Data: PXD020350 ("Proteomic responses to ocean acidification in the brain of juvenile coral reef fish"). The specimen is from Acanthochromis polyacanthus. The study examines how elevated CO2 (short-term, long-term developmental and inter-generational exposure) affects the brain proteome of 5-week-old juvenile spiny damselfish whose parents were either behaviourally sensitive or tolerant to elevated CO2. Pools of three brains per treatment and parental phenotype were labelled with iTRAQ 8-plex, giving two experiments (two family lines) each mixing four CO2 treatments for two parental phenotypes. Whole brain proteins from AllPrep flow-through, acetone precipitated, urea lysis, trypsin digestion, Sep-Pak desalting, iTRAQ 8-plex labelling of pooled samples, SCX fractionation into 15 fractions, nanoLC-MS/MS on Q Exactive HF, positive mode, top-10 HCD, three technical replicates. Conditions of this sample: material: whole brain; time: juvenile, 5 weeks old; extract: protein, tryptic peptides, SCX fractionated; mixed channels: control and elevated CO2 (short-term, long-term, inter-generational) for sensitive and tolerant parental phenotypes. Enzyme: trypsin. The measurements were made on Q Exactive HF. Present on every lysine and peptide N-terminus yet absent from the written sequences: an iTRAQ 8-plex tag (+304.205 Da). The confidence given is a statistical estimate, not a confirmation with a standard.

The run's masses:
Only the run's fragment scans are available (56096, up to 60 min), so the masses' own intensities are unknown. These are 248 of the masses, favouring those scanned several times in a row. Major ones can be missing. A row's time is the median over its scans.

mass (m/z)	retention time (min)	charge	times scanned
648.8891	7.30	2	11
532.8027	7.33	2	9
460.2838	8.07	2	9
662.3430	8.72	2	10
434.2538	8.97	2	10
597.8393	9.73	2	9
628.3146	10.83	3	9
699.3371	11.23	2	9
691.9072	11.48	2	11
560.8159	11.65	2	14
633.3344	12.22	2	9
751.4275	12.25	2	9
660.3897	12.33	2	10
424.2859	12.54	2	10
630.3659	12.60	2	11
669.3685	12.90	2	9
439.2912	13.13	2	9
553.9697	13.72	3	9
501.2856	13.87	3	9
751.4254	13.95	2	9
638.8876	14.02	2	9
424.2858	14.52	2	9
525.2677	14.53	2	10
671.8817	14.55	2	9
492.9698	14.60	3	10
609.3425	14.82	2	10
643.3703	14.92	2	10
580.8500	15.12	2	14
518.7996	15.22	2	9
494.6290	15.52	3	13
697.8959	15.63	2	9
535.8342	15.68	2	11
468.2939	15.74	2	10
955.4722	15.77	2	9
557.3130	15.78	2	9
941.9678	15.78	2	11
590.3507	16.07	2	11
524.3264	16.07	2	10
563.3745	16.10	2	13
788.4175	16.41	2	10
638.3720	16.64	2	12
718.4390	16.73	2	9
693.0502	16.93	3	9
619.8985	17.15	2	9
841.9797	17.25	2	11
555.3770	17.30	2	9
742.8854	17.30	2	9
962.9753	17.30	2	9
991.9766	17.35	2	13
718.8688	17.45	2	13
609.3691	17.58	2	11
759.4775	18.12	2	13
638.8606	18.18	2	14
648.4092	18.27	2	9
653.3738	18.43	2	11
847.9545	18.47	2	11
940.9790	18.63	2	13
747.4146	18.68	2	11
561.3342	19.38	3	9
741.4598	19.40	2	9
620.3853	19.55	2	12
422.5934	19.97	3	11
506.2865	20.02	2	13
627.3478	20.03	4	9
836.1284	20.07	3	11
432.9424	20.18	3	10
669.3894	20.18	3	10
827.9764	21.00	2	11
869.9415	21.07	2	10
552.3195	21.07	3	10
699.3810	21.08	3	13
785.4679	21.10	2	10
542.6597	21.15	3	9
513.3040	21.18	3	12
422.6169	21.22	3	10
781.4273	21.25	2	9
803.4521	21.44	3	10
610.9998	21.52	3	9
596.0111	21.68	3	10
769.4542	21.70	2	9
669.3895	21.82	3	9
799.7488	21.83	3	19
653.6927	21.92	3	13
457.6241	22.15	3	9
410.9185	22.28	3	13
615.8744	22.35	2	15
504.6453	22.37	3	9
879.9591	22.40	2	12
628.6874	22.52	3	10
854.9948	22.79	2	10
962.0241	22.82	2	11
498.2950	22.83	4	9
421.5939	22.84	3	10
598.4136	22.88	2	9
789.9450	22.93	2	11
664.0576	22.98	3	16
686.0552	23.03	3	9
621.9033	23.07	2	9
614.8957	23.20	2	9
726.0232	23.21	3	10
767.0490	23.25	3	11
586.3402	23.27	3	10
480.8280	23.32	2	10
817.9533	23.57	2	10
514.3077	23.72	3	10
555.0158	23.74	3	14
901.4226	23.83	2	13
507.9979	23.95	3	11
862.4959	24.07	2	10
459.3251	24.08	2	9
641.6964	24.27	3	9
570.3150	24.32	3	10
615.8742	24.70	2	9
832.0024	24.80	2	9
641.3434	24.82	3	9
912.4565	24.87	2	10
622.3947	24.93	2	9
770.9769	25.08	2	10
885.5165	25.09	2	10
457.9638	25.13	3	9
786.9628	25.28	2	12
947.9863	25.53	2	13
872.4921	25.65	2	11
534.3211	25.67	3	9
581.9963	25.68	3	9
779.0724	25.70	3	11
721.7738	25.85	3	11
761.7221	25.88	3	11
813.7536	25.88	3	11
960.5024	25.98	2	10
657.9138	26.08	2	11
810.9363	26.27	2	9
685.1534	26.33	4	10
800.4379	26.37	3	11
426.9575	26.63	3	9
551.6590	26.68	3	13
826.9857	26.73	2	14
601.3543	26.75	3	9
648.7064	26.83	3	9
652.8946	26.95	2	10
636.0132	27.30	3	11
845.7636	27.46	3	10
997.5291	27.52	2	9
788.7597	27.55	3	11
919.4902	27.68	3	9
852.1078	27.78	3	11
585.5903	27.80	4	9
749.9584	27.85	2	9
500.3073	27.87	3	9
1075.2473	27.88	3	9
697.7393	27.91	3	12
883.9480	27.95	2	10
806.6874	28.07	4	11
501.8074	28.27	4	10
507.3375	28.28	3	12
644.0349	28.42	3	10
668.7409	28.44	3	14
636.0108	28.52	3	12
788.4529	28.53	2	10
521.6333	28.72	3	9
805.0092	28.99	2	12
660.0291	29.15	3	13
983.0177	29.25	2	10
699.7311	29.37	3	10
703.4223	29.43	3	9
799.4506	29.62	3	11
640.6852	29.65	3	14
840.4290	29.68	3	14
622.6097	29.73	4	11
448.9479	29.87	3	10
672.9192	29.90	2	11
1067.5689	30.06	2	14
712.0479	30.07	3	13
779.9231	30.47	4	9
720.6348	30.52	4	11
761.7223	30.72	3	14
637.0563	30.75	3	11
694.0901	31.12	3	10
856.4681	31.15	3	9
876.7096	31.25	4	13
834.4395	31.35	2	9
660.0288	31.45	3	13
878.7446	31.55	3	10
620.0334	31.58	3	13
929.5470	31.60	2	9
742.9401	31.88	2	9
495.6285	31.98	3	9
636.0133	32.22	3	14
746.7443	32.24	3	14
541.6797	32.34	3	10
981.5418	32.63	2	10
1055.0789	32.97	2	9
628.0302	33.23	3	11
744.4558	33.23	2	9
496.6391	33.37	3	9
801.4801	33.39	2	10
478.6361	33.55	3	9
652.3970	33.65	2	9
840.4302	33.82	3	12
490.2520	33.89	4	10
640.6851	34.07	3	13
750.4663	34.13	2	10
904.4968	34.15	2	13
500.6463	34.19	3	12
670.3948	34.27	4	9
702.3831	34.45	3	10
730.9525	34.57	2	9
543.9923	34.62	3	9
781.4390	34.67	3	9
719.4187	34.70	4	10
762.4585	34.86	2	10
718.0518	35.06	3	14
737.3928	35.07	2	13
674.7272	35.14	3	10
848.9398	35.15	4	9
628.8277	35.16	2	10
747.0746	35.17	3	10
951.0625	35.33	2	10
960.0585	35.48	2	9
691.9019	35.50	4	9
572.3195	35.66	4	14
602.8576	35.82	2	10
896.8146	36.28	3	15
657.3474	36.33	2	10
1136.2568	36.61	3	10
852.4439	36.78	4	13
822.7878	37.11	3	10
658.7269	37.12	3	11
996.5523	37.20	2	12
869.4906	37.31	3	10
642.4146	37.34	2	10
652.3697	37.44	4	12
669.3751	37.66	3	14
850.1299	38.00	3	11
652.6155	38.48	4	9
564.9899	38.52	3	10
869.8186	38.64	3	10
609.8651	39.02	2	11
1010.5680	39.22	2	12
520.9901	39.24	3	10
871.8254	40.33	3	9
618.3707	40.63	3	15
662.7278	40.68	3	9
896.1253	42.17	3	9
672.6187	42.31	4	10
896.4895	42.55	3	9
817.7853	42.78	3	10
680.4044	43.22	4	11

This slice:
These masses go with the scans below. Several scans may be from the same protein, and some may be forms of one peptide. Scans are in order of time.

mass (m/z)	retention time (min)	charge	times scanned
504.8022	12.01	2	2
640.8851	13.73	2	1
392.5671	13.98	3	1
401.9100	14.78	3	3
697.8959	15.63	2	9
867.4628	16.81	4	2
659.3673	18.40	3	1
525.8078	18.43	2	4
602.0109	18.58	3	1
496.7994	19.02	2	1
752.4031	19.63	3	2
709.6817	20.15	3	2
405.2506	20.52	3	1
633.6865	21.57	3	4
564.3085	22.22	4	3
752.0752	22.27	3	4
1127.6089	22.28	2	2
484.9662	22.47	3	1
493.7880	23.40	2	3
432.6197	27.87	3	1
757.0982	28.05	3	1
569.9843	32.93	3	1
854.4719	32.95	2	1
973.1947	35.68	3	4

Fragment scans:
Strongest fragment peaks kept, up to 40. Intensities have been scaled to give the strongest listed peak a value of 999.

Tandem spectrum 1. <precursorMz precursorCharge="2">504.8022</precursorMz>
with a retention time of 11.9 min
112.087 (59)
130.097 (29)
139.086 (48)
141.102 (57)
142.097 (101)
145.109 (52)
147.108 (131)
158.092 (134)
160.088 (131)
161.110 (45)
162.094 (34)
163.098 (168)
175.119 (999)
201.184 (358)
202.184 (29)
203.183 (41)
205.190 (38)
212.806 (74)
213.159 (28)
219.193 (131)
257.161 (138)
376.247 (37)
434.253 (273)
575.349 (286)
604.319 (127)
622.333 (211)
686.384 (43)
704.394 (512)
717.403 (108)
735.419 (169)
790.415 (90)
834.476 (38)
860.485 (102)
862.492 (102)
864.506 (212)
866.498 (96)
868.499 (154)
Ion assignments: no ion series assigned
Top candidate: no peptide assigned

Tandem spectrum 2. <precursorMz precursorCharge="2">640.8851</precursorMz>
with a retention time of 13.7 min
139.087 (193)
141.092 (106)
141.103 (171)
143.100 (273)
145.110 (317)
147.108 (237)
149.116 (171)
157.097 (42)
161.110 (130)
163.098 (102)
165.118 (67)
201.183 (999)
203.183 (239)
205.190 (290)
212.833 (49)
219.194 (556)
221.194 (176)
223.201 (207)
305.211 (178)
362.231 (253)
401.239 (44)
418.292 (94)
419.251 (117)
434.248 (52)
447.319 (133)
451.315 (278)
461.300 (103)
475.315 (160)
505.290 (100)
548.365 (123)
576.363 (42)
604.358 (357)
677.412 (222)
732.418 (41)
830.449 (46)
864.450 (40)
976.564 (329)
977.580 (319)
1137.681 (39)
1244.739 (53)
Ion assignments: no ion series assigned
Top candidate: unidentified

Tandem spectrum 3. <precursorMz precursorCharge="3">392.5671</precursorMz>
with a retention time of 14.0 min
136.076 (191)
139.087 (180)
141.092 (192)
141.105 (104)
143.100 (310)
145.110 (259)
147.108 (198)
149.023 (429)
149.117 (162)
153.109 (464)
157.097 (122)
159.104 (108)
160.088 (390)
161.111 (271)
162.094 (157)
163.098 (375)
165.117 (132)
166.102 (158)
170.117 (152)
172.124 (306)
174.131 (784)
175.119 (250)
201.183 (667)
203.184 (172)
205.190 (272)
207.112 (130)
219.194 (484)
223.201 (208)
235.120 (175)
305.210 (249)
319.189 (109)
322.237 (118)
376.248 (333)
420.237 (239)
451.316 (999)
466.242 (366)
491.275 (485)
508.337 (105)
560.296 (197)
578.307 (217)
Ion assignments: no ion series assigned
Top candidate: not identified

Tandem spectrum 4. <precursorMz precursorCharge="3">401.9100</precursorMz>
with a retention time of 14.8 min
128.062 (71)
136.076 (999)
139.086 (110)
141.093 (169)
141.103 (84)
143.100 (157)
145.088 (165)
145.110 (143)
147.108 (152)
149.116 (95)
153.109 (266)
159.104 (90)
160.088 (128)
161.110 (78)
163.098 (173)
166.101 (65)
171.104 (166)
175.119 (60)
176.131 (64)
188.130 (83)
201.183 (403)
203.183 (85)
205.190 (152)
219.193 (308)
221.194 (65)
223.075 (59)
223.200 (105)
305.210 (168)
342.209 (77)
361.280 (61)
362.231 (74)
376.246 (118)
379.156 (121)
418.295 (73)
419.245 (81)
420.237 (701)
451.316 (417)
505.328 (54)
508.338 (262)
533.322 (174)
Ion assignments: no ion series assigned
Top candidate: none found

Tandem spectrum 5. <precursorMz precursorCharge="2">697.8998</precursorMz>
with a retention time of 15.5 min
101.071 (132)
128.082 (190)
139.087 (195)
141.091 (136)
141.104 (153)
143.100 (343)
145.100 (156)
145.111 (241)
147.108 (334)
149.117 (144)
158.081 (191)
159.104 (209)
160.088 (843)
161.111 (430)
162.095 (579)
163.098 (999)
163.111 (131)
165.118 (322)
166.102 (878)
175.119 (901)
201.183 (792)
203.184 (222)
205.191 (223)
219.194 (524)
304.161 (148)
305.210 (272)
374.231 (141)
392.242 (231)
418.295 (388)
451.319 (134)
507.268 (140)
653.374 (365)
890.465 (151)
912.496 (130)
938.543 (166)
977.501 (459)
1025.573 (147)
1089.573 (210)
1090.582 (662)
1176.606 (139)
Ion assignments: 175.119 y1; 305.210 tag ion; 418.295 b1; 890.465 y10; 977.501 y11; 1089.573 b10-H2O
Top candidate: LSGTGSAGATIR
Confidence: 90%
Protein: Phosphoglucomutase 1 (A0A3Q1F7S9)

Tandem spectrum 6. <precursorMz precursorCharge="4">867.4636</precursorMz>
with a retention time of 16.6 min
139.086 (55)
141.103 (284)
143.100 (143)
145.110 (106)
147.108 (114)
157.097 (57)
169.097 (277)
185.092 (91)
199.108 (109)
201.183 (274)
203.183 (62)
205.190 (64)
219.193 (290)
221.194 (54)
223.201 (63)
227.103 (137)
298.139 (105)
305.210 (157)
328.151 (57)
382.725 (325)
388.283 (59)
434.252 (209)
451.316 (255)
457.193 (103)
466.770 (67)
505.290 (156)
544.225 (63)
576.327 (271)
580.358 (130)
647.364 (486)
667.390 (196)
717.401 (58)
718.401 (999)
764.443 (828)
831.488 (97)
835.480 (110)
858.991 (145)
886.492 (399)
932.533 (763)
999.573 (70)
Ion assignments: 141.103 int(AP-CO); 157.097 int(PS-CO); 169.097 int(AP); 185.092 int(PS); 199.108 int(PT); 227.103 int(PE); 298.139 int(APE); 305.210 tag ion; 328.151 int(PTE); 382.725 y4++; 434.252 b1; 451.316 y1; 457.193 int(PTEE); 466.770 y6++; 505.290 b2; 544.225 int(PTEES); 576.327 b3; 580.358 y2; 647.364 b4; 667.390 y3; 718.401 b5; 764.443 y4; 831.488 int(PEATK); 835.480 y5; 858.991 b12++; 886.492 b7; 932.533 y6
Top candidate: EAAAAPAPEATKPTEESSSTPAPSEK
Confidence: 99%
Protein: MARCKS-like 1b (A0A3Q1ED37)

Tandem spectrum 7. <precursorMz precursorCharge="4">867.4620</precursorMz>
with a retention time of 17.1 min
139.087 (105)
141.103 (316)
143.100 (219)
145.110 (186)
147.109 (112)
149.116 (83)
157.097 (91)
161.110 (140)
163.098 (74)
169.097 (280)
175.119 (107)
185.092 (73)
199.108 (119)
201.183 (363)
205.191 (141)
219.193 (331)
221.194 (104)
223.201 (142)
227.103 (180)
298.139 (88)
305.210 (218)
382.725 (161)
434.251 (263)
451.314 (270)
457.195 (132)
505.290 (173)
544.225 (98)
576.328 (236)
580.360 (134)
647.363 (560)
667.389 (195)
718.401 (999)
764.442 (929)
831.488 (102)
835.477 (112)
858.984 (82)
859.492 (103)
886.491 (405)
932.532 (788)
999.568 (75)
Same precursor as scan 6 and at about the same time. The peaks in common include scan 6's b12++, y1, y2, y3, y4, y4++, y5 and y6.
Ion assignments: 141.103 int(AP-CO); 157.097 int(PS-CO); 169.097 int(AP); 185.092 int(PS); 199.108 int(PT); 227.103 int(PE); 298.139 int(APE); 305.210 tag ion; 382.725 y4++; 434.251 b1; 451.314 y1; 505.290 b2; 544.225 int(PTEES); 576.328 b3; 580.360 y2; 647.363 b4; 667.389 y3; 718.401 b5; 764.442 y4; 831.488 int(PEATK); 835.477 y5; 858.984 b12++; 859.492 b12++ isotope; 886.491 b7; 932.532 y6
Top candidate: EAAAAPAPEATKPTEESSSTPAPSEK
Confidence: 99%
Protein: MARCKS-like 1b (A0A3Q1ED37)

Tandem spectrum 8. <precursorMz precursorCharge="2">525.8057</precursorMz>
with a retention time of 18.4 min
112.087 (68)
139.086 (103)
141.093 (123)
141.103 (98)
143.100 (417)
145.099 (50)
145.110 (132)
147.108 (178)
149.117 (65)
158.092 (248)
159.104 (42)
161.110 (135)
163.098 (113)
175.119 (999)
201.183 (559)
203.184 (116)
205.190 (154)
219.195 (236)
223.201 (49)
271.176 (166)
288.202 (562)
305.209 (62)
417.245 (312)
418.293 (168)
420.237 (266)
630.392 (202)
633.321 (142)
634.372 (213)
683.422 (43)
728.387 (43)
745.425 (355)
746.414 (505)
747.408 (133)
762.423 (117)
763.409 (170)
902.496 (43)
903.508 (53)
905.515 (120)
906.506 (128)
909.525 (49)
Ion assignments: no ion series assigned
Top candidate: unassigned

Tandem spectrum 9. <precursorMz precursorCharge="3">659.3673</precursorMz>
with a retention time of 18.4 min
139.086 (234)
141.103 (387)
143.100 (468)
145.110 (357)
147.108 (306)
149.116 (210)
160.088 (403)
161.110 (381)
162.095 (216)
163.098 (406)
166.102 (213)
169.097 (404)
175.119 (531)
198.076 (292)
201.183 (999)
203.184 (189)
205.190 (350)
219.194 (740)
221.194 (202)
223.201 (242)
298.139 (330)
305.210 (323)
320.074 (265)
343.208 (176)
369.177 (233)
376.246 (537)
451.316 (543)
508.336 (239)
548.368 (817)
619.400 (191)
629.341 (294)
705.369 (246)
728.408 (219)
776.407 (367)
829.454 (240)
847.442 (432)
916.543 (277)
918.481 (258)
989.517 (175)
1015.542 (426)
Ion assignments: 298.139 int(PAE); 305.210 tag ion; 369.177 int(APAE); 451.316 y1; 548.368 y2; 619.400 y3; 705.369 b4; 776.407 b5; 847.442 b6; 916.543 y6; 918.481 b7; 989.517 b8
Top candidate: EEAAAAAAAPAEAPK
Confidence: 99%
Protein: MARCKS-like 1b (A0A3Q1ED37)

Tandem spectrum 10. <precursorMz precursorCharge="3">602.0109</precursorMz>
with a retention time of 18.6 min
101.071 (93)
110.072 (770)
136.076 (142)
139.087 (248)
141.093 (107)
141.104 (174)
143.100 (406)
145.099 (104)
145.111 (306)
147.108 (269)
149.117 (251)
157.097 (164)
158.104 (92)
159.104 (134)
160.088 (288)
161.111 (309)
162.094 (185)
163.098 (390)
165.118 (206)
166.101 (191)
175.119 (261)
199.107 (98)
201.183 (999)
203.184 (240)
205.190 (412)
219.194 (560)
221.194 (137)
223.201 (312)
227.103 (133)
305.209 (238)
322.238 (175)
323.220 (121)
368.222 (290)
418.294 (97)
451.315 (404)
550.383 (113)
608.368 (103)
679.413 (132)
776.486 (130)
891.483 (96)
Ion assignments: 110.072 imm. H; 305.209 tag ion; 451.315 y1; 550.383 y2; 608.368 b3; 891.483 b6
Top candidate: FGVAPDHPEVK
Confidence: 99%
Protein: NADPH:adrenodoxin oxidoreductase, mitochondrial (A0A3Q1F799)

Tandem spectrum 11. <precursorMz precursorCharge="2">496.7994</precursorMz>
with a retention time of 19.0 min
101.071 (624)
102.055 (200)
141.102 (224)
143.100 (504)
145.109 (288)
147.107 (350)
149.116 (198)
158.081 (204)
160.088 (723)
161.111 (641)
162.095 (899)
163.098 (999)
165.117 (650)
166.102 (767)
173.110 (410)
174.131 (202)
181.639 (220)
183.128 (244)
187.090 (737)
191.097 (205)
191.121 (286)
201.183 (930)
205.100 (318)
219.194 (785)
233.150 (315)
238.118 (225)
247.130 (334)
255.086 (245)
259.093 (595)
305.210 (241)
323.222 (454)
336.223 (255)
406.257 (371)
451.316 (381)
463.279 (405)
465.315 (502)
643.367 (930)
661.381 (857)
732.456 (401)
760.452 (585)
Ion assignments: 102.055 y1-H2O; 233.150 y2; 305.210 tag ion; 406.257 b1; 463.279 b2; 643.367 b4-H2O; 661.381 b4; 732.456 a5; 760.452 b5
Top candidate: TGPTVIT
Confidence: 90%
Protein: Phosphoglucomutase 1 (A0A3Q1F7S9)

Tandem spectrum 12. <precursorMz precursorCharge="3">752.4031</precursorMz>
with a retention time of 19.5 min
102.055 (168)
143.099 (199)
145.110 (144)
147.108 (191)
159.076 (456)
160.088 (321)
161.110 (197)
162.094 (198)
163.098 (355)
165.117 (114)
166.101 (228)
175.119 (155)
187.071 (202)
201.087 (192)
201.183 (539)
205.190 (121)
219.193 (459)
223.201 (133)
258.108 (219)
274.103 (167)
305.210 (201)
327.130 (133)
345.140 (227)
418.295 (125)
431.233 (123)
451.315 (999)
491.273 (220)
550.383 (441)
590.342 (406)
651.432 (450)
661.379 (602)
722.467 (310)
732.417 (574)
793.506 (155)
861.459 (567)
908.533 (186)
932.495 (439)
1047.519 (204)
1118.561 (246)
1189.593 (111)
Ion assignments: 102.055 imm. E; 159.076 int(AS); 187.071 int(AN(deam)); 201.087 int(AE); 258.108 int(AN(deam)A); 274.103 int(SAD); 305.210 tag ion; 345.140 int(N(deam)AAS); 451.315 y1; 491.273 b2; 550.383 y2; 590.342 b3; 651.432 y3; 661.379 b4; 722.467 y4; 732.417 b5; 793.506 y5; 861.459 b6; 908.533 y6; 932.495 b7; 1047.519 b8; 1118.561 b9; 1189.593 b10
Top candidate: GEVAAEAN(deam)AASADAATVK
Confidence: 99%
Protein: MARCKS-like 1b (A0A3Q1ED37)

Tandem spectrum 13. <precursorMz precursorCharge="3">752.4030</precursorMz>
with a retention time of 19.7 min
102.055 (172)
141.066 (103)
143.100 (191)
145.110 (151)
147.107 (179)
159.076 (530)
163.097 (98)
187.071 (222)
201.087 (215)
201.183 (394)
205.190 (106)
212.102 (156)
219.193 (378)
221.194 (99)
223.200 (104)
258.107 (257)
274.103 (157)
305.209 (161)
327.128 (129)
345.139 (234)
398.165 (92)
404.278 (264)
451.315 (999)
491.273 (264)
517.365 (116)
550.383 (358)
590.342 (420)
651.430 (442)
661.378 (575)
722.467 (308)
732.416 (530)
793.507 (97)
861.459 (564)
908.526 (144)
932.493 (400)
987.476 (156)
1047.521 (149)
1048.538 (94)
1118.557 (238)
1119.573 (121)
The same precursor as scan 12 and at about the same time. Recurring here: scan 12's b8, b9, y1, y2, y3, y4, y5 and y6.
Ion assignments: 102.055 imm. E; 141.066 int(AS-H2O); 159.076 int(AS); 187.071 int(AN(deam)); 201.087 int(AE); 258.107 int(AN(deam)A); 274.103 int(SAD); 305.209 tag ion; 345.139 int(N(deam)AAS); 451.315 y1; 491.273 b2; 550.383 y2; 590.342 b3; 651.430 y3; 661.378 b4; 722.467 y4; 732.416 b5; 793.507 y5; 861.459 b6; 908.526 y6; 932.493 b7; 1047.521 b8; 1118.557 b9
Top candidate: GEVAAEAN(deam)AASADAATVK
Confidence: 99%
Protein: MARCKS-like 1b (A0A3Q1ED37)

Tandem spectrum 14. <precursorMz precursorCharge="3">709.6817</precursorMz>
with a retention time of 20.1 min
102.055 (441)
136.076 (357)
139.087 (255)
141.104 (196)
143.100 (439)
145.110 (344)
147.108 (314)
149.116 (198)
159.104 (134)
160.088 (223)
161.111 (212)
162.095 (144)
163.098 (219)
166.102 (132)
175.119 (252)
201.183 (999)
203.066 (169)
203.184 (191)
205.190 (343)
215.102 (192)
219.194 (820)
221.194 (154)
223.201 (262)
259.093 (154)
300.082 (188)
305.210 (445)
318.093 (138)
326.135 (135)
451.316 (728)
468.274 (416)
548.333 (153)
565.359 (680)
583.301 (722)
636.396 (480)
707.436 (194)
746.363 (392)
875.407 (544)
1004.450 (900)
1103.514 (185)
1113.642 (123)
Ion assignments: 102.055 imm. E; 136.076 imm. Y; 203.066 int(DS); 215.102 int(VD); 259.093 int(EE); 300.082 int(DSD-H2O); 305.210 tag ion; 318.093 int(DSD); 451.316 y1; 468.274 b1; 548.333 y2-NH3; 565.359 y2; 583.301 b2; 636.396 y3; 707.436 y4; 746.363 b3; 875.407 b4; 1004.450 b5; 1103.514 b6
Top candidate: YDYEEVDSDAANK
Confidence: 99%
Protein: Phosphoglucomutase 1 (A0A3Q1F7S9)

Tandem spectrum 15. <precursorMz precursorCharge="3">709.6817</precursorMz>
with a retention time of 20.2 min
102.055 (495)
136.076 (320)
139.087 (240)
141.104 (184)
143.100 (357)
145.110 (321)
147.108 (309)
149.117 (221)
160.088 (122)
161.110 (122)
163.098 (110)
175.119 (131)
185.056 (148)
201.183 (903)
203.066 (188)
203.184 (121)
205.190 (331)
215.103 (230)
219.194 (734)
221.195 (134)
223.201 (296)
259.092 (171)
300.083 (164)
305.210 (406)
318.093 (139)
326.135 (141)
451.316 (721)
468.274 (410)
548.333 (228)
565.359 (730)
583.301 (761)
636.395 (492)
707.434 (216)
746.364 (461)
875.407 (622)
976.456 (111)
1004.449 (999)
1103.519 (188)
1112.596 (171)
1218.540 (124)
The same precursor as scan 14 and at about the same time. Shared peaks include that scan's b3, b4, b5, b6, y1, y2, y3 and y4.
Ion assignments: 102.055 imm. E; 136.076 imm. Y; 185.056 int(DS-H2O); 203.066 int(DS); 215.103 int(VD); 259.092 int(EE); 300.083 int(DSD-H2O); 305.210 tag ion; 318.093 int(DSD); 451.316 y1; 468.274 b1; 548.333 y2-NH3; 565.359 y2; 583.301 b2; 636.395 y3; 707.434 y4; 746.364 b3; 875.407 b4; 976.456 a5; 1004.449 b5; 1103.519 b6; 1218.540 b7
Top candidate: YDYEEVDSDAANK
Confidence: 99%
Protein: Phosphoglucomutase 1 (A0A3Q1F7S9)

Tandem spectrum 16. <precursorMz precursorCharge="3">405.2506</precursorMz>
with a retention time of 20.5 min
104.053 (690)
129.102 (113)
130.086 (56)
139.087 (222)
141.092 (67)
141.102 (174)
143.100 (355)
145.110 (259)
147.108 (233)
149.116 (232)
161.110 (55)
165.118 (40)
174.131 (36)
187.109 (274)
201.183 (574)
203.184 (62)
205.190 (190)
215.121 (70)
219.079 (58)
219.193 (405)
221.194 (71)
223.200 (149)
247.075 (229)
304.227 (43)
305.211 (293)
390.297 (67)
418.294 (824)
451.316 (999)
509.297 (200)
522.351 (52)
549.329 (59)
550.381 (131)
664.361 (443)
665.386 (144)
Ion assignments: 305.211 tag ion; 451.316 y1; 550.381 y2; 664.361 b5
Top candidate: SAGGSVK
Confidence: 25%
Protein: Interphotoreceptor retinoid-binding protein like (A0A3Q1GHL0), if the peptide is right

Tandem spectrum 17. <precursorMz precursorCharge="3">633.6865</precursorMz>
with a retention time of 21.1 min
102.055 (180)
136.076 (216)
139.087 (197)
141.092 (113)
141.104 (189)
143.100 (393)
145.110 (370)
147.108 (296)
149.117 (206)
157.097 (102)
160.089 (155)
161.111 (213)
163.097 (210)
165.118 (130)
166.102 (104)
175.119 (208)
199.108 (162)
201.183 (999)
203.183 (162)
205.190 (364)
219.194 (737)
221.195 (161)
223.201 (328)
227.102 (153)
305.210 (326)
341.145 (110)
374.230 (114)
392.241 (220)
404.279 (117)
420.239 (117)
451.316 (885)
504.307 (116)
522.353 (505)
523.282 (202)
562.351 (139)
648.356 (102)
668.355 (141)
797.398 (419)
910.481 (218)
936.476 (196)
Ion assignments: 305.210 tag ion; 392.241 b1; 451.316 y1; 522.353 y2; 523.282 b2; 936.476 b7
Top candidate: SMPTSGALDNVAK
Confidence: 90%
Protein: Phosphoglucomutase 1 (A0A3Q1F7S9)

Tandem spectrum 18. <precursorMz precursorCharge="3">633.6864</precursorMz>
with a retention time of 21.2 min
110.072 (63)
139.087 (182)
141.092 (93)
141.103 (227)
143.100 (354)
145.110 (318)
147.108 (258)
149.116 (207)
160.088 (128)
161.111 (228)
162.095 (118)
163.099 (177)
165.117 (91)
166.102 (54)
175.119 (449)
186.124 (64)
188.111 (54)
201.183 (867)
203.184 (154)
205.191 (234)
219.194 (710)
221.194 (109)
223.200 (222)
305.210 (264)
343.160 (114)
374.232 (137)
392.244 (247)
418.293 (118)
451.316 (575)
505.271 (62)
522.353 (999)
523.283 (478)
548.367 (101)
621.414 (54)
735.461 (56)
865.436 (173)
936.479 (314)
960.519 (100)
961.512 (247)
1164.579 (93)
The same precursor as scan 17 and at about the same time. The peaks in common include scan 17's b1, b2, b7, y1 and y2.
Ion assignments: 305.210 tag ion; 343.160 int(LDN); 392.244 b1; 451.316 y1; 505.271 b2-H2O; 522.353 y2; 523.283 b2; 621.414 y3; 735.461 y4; 865.436 b6; 936.479 b7; 1164.579 b9
Top candidate: SMPTSGALDNVAK
Confidence: 99%
Protein: Phosphoglucomutase 1 (A0A3Q1F7S9)

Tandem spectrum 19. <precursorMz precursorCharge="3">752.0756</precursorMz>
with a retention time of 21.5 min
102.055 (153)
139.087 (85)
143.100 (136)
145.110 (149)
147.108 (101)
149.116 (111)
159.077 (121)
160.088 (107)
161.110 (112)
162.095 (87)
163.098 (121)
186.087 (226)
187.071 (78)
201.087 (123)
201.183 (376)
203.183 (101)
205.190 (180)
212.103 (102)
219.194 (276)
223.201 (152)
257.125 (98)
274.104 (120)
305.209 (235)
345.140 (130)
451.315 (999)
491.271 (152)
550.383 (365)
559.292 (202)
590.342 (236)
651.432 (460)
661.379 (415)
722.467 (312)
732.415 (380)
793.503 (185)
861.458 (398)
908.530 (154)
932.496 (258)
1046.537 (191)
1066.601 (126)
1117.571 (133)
Against scan 13, this peptide measures about 0.98 Da lighter. Recurring here: that scan's b6, b7, y1, y2, y3, y4, y5 and y6. Moved by the same mass: that scan's b8 to 1046.537, b9 to 1117.571.
Ion assignments: 102.055 imm. E; 159.077 int(AS); 186.087 int(AN); 187.071 int(AD); 201.087 int(AE); 257.125 int(ANA); 274.104 int(SAD); 305.209 tag ion; 345.140 int(ASAD); 451.315 y1; 491.271 b2; 550.383 y2; 590.342 b3; 651.432 y3; 661.379 b4; 722.467 y4; 732.415 b5; 793.503 y5; 861.458 b6; 908.530 y6; 932.496 b7; 1046.537 b8; 1066.601 y8; 1117.571 b9
Top candidate: GEVAAEANAASADAATVK
Confidence: 99%
Protein: MARCKS-like 1b (A0A3Q1ED37)

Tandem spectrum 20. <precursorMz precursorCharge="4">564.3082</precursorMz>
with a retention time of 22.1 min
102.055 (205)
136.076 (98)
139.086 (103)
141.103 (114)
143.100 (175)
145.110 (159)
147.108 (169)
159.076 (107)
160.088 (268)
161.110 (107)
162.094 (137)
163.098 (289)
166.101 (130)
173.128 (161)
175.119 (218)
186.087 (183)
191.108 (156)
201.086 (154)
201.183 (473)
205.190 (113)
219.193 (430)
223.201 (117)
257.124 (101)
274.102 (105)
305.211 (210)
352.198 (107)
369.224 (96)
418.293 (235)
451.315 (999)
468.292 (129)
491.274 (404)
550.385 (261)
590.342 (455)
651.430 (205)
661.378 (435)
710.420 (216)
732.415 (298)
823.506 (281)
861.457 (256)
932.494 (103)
Same neutral mass as scan 19, in a different charge state. Shared peaks include scan 19's b3, b4, b5, b6, b7, y1, y2 and y3.
Ion assignments: 102.055 imm. E; 257.124 int(ANA); 274.102 int(SAD); 305.211 tag ion; 451.315 y1; 491.274 b2; 550.385 y2; 590.342 b3; 651.430 y3; 661.378 b4; 732.415 b5; 861.457 b6; 932.494 b7
Top candidate: GEVAAEANAASADAATVK
Confidence: 99%
Protein: MARCKS-like 1b (A0A3Q1ED37)

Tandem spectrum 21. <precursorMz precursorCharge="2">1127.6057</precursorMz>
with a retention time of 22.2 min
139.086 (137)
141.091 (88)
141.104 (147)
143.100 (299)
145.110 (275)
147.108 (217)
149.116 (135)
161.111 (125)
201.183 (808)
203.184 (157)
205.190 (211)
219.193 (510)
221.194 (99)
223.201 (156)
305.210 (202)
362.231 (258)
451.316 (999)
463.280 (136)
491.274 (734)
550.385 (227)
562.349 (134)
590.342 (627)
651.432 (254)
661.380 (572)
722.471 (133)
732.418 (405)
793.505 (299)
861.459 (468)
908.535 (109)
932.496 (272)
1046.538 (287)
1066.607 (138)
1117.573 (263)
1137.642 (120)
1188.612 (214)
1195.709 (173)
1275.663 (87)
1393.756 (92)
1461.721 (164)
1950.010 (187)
The same neutral mass as scan 20, in a different charge state and at about the same time. Recurring here: scan 20's b3, b4, b5, b6, b7, y1, y2 and y3.
Ion assignments: 305.210 tag ion; 362.231 b1; 451.316 y1; 463.280 a2; 491.274 b2; 550.385 y2; 562.349 a3; 590.342 b3; 651.432 y3; 661.380 b4; 722.471 y4; 732.418 b5; 793.505 y5; 861.459 b6; 908.535 y6; 932.496 b7; 1046.538 b8; 1066.607 y8; 1117.573 b9; 1137.642 y9; 1188.612 b10; 1393.756 y12; 1461.721 b13
Top candidate: GEVAAEANAASADAATVK
Confidence: 99%
Protein: MARCKS-like 1b (A0A3Q1ED37)

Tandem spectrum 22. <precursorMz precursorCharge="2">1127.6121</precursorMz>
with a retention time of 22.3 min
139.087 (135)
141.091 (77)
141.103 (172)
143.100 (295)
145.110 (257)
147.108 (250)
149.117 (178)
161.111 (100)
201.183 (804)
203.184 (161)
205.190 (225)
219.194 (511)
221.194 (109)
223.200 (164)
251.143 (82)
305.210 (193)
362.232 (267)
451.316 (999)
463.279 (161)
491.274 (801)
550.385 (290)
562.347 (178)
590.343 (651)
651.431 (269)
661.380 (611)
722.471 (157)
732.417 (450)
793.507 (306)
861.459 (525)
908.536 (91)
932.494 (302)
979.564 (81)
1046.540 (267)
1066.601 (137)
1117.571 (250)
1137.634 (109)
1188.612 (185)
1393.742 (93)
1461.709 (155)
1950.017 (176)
Same neutral mass as scan 19, in a different charge state. The peaks in common include that scan's b9, y1, y2, y3, y4, y5, y6 and y8.
Ion assignments: 305.210 tag ion; 362.232 b1; 451.316 y1; 463.279 a2; 491.274 b2; 550.385 y2; 562.347 a3; 590.343 b3; 651.431 y3; 661.380 b4; 722.471 y4; 732.417 b5; 793.507 y5; 861.459 b6; 908.536 y6; 932.494 b7; 979.564 y7; 1046.540 b8; 1066.601 y8; 1117.571 b9; 1137.634 y9; 1188.612 b10; 1393.742 y12; 1461.709 b13
Top candidate: GEVAAEANAASADAATVK
Confidence: 99%
Protein: MARCKS-like 1b (A0A3Q1ED37)

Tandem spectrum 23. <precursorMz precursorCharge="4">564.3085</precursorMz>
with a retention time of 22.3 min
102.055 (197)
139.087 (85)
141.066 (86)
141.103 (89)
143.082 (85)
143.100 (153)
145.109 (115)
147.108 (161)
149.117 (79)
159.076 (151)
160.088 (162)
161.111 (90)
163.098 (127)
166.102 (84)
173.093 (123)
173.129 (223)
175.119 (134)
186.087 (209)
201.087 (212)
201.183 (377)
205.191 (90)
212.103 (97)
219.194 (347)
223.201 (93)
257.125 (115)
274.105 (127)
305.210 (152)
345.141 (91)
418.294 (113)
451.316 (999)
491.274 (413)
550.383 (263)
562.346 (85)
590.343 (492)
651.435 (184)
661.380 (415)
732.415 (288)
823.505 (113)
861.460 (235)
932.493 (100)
The same neutral mass as scan 19, at another charge. The peaks in common include that scan's b3, b4, b5, b6, b7, y1, y2 and y3.
Ion assignments: 102.055 imm. E; 141.066 int(AS-H2O); 143.082 int(AA); 159.076 int(AS); 173.093 int(AT); 186.087 int(AN); 201.087 int(AE); 257.125 int(ANA); 305.210 tag ion; 345.141 int(ASAD); 451.316 y1; 491.274 b2; 550.383 y2; 562.346 a3; 590.343 b3; 651.435 y3; 661.380 b4; 732.415 b5; 861.460 b6; 932.493 b7
Top candidate: GEVAAEANAASADAATVK
Confidence: 99%
Protein: MARCKS-like 1b (A0A3Q1ED37)

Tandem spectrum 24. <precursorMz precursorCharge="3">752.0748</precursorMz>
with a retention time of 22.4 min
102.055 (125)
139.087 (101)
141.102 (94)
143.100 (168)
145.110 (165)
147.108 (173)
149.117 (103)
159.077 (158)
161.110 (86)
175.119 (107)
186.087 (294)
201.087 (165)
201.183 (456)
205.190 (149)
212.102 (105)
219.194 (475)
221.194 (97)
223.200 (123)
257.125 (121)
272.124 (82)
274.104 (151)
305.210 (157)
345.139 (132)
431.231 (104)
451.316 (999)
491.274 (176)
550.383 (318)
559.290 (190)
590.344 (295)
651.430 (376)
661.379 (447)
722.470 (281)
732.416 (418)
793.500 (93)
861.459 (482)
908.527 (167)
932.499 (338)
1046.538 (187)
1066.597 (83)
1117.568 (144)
Same neutral mass as scan 20, at another charge and at about the same time. Recurring here: scan 20's b3, b4, b5, b6, b7, y1, y2 and y3.
Ion assignments: 102.055 imm. E; 159.077 int(AS); 186.087 int(AN); 201.087 int(AE); 257.125 int(ANA); 272.124 int(AAE); 274.104 int(SAD); 305.210 tag ion; 345.139 int(ASAD); 451.316 y1; 491.274 b2; 550.383 y2; 590.344 b3; 651.430 y3; 661.379 b4; 722.470 y4; 732.416 b5; 793.500 y5; 861.459 b6; 908.527 y6; 932.499 b7; 1046.538 b8; 1066.597 y8; 1117.568 b9
Top candidate: GEVAAEANAASADAATVK
Confidence: 99%
Protein: MARCKS-like 1b (A0A3Q1ED37)

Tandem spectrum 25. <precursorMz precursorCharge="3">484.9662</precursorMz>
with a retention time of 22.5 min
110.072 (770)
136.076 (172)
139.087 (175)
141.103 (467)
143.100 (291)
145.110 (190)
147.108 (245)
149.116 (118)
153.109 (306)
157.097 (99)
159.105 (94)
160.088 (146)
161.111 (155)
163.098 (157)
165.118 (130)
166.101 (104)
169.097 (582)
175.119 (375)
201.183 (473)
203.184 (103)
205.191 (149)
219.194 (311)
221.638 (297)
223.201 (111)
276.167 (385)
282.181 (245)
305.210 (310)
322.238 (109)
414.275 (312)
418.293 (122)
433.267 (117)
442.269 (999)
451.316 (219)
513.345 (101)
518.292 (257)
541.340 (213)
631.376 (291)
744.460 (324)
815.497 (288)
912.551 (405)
Ion assignments: 110.072 imm. H; 141.103 int(PA-CO); 169.097 int(PA); 175.119 y1; 221.638 b1++; 276.167 y2; 282.181 int(PAL); 305.210 tag ion; 414.275 a1; 442.269 b1; 513.345 a2; 518.292 y4; 541.340 b2; 631.376 y5; 744.460 y6; 815.497 y7; 912.551 y8
Top candidate: HVPALLLETR
Confidence: 99%
Protein: Acetoacetyl-CoA synthetase (A0A3Q1EMY5)

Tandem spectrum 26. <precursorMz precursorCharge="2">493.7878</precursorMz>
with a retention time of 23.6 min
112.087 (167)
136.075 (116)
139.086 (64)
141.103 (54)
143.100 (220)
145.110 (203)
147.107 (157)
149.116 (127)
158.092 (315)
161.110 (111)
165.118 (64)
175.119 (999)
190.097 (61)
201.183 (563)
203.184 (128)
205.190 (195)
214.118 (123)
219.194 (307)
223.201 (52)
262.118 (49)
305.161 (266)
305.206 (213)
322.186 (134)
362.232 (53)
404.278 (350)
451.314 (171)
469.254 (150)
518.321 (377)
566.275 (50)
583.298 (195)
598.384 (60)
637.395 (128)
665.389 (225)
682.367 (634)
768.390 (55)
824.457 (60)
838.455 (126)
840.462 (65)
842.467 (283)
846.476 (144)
Ion assignments: no ion series assigned
Top candidate: unknown

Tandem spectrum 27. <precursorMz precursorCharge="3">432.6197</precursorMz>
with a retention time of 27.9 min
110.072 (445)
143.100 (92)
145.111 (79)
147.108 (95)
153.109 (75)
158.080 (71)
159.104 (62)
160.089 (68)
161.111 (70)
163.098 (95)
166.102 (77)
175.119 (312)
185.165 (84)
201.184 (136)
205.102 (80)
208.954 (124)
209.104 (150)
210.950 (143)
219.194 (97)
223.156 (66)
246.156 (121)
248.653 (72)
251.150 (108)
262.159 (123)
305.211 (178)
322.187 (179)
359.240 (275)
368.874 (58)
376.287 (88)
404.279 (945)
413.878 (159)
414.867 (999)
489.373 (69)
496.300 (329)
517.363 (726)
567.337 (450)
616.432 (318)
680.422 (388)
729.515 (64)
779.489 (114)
Ion assignments: 110.072 imm. H; 175.119 y1; 209.104 int(AH); 223.156 int(HL-CO); 246.156 y2; 248.653 y4++; 251.150 int(HL); 305.211 tag ion; 322.187 int(LAH); 359.240 y3; 376.287 a1; 404.279 b1; 489.373 a2; 496.300 y4; 517.363 b2; 567.337 y5; 616.432 b3; 680.422 y6; 729.515 b4; 779.489 y7
Top candidate: VLVLAHLAR
Confidence: 99%
Protein: SEC63 homolog, protein translocation regulator (A0A3Q1GTU3)

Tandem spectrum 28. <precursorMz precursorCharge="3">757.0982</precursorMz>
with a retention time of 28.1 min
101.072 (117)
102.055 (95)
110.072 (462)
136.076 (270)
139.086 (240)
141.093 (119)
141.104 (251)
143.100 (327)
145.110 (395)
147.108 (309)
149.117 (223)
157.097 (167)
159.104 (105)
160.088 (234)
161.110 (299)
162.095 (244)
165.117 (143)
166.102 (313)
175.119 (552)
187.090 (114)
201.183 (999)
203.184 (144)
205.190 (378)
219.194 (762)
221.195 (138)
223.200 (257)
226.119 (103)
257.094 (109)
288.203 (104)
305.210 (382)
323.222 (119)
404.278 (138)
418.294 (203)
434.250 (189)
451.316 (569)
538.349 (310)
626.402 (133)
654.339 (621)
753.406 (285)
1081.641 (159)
Ion assignments: 101.072 imm. Q; 102.055 imm. E; 175.119 y1; 288.203 y2; 434.250 b1; 626.402 y5; 1081.641 y9
Top candidate: EATIRPTDNIEVPQLIR
Confidence: 90%
Protein: SEC63 homolog, protein translocation regulator (A0A3Q1GTU3)

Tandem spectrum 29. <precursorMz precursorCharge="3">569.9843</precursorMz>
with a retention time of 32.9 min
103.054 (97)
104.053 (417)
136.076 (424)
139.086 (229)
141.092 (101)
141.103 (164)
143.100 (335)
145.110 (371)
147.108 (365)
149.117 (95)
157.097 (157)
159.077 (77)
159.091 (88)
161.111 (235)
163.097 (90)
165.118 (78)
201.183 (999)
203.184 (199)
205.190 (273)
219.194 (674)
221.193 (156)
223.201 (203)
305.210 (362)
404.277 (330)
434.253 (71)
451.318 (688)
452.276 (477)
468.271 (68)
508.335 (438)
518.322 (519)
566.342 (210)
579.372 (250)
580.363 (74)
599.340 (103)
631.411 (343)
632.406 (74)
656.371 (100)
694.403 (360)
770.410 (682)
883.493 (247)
Ion assignments: 104.053 imm. M; 305.210 tag ion; 451.318 y1; 452.276 b1; 508.335 y2; 579.372 y3; 599.340 b2; 656.371 b3; 694.403 y4; 770.410 b4; 883.493 b5
Top candidate: FFGNLMDAGK
Confidence: 99%
Protein: Phosphoglucomutase 1 (A0A3Q1F7S9)

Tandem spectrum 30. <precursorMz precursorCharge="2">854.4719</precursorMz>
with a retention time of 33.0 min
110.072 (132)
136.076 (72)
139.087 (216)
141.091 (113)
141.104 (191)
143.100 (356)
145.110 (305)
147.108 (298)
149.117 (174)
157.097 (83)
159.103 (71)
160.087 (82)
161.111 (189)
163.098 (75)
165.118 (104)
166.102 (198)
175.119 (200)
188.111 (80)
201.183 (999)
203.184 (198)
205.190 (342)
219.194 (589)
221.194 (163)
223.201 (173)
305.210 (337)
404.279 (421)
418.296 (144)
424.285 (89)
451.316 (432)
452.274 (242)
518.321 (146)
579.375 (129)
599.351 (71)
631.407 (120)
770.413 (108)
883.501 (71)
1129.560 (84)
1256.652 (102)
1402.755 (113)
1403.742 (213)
Same neutral mass as scan 29, at another charge and at about the same time. The peaks in common include scan 29's b1, b2, b4, b5, y1 and y3.
Ion assignments: 305.210 tag ion; 424.285 a1; 451.316 y1; 452.274 b1; 579.375 y3; 599.351 b2; 770.413 b4; 883.501 b5; 1129.560 b7; 1256.652 y9
Top candidate: FFGNLMDAGK
Confidence: 99%
Protein: Phosphoglucomutase 1 (A0A3Q1F7S9)

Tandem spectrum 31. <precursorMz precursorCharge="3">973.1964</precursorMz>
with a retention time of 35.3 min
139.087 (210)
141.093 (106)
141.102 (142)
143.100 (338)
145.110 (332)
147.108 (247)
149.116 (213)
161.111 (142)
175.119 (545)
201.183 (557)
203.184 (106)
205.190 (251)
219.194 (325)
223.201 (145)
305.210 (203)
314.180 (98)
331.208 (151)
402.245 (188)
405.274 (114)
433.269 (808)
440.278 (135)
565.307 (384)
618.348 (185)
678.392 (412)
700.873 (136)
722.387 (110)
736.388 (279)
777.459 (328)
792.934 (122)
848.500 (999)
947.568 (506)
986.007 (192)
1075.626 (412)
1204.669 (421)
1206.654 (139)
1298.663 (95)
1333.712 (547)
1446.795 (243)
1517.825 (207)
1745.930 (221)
Ion assignments: no ion series assigned
Top candidate: no confident match

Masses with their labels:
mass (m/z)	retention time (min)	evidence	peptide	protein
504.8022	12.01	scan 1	unknown	-
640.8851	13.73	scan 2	unknown	-
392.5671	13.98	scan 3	unknown	-
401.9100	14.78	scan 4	unknown	-
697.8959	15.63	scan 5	LSGTGSAGATIR	Phosphoglucomutase 1 (A0A3Q1F7S9)
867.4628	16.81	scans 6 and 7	EAAAAPAPEATKPTEESSSTPAPSEK	MARCKS-like 1b (A0A3Q1ED37)
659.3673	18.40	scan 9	EEAAAAAAAPAEAPK	MARCKS-like 1b (A0A3Q1ED37)
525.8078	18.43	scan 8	unknown	-
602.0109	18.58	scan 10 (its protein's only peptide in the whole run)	FGVAPDHPEVK	NADPH:adrenodoxin oxidoreductase, mitochondrial (A0A3Q1F799) (rests on one peptide)
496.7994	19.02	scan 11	TGPTVIT	Phosphoglucomutase 1 (A0A3Q1F7S9)
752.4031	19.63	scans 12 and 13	GEVAAEAN(deam)AASADAATVK	MARCKS-like 1b (A0A3Q1ED37)
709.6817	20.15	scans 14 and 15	YDYEEVDSDAANK	Phosphoglucomutase 1 (A0A3Q1F7S9)
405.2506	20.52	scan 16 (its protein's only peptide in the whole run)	SAGGSVK (only a guess)	Interphotoreceptor retinoid-binding protein like (A0A3Q1GHL0), if the peptide is right (rests on one peptide)
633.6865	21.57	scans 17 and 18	SMPTSGALDNVAK	Phosphoglucomutase 1 (A0A3Q1F7S9)
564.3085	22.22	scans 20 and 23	GEVAAEANAASADAATVK	MARCKS-like 1b (A0A3Q1ED37)
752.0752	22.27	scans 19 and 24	GEVAAEANAASADAATVK	MARCKS-like 1b (A0A3Q1ED37)
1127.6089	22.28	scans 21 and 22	GEVAAEANAASADAATVK	MARCKS-like 1b (A0A3Q1ED37)
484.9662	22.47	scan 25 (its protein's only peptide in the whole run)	HVPALLLETR	Acetoacetyl-CoA synthetase (A0A3Q1EMY5) (rests on one peptide)
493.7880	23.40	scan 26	unknown	-
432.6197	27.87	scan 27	VLVLAHLAR	SEC63 homolog, protein translocation regulator (A0A3Q1GTU3)
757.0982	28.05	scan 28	EATIRPTDNIEVPQLIR	SEC63 homolog, protein translocation regulator (A0A3Q1GTU3)
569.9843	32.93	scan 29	FFGNLMDAGK	Phosphoglucomutase 1 (A0A3Q1F7S9)
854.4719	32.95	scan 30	FFGNLMDAGK	Phosphoglucomutase 1 (A0A3Q1F7S9)
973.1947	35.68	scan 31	unknown	-

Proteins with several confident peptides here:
- Scans 5, 11, 14, 15, 17, 18, 29 and 30: 5 peptides of Phosphoglucomutase 1 (A0A3Q1F7S9). These scans cover residues 114-126, 141-150, 208-220, 284-295 and 336-342 of its 342 residues.
- Scans 6, 7, 9, 12, 13, 19, 20, 21, 22, 23 and 24: 3 peptides of MARCKS-like 1b (A0A3Q1ED37). These scans cover residues 8-25, 154-168 and 185-210 of its 212 residues.
- Scans 27 and 28: 2 peptides of SEC63 homolog, protein translocation regulator (A0A3Q1GTU3). These scans cover residues 251-267 and 291-299 of its 691 residues.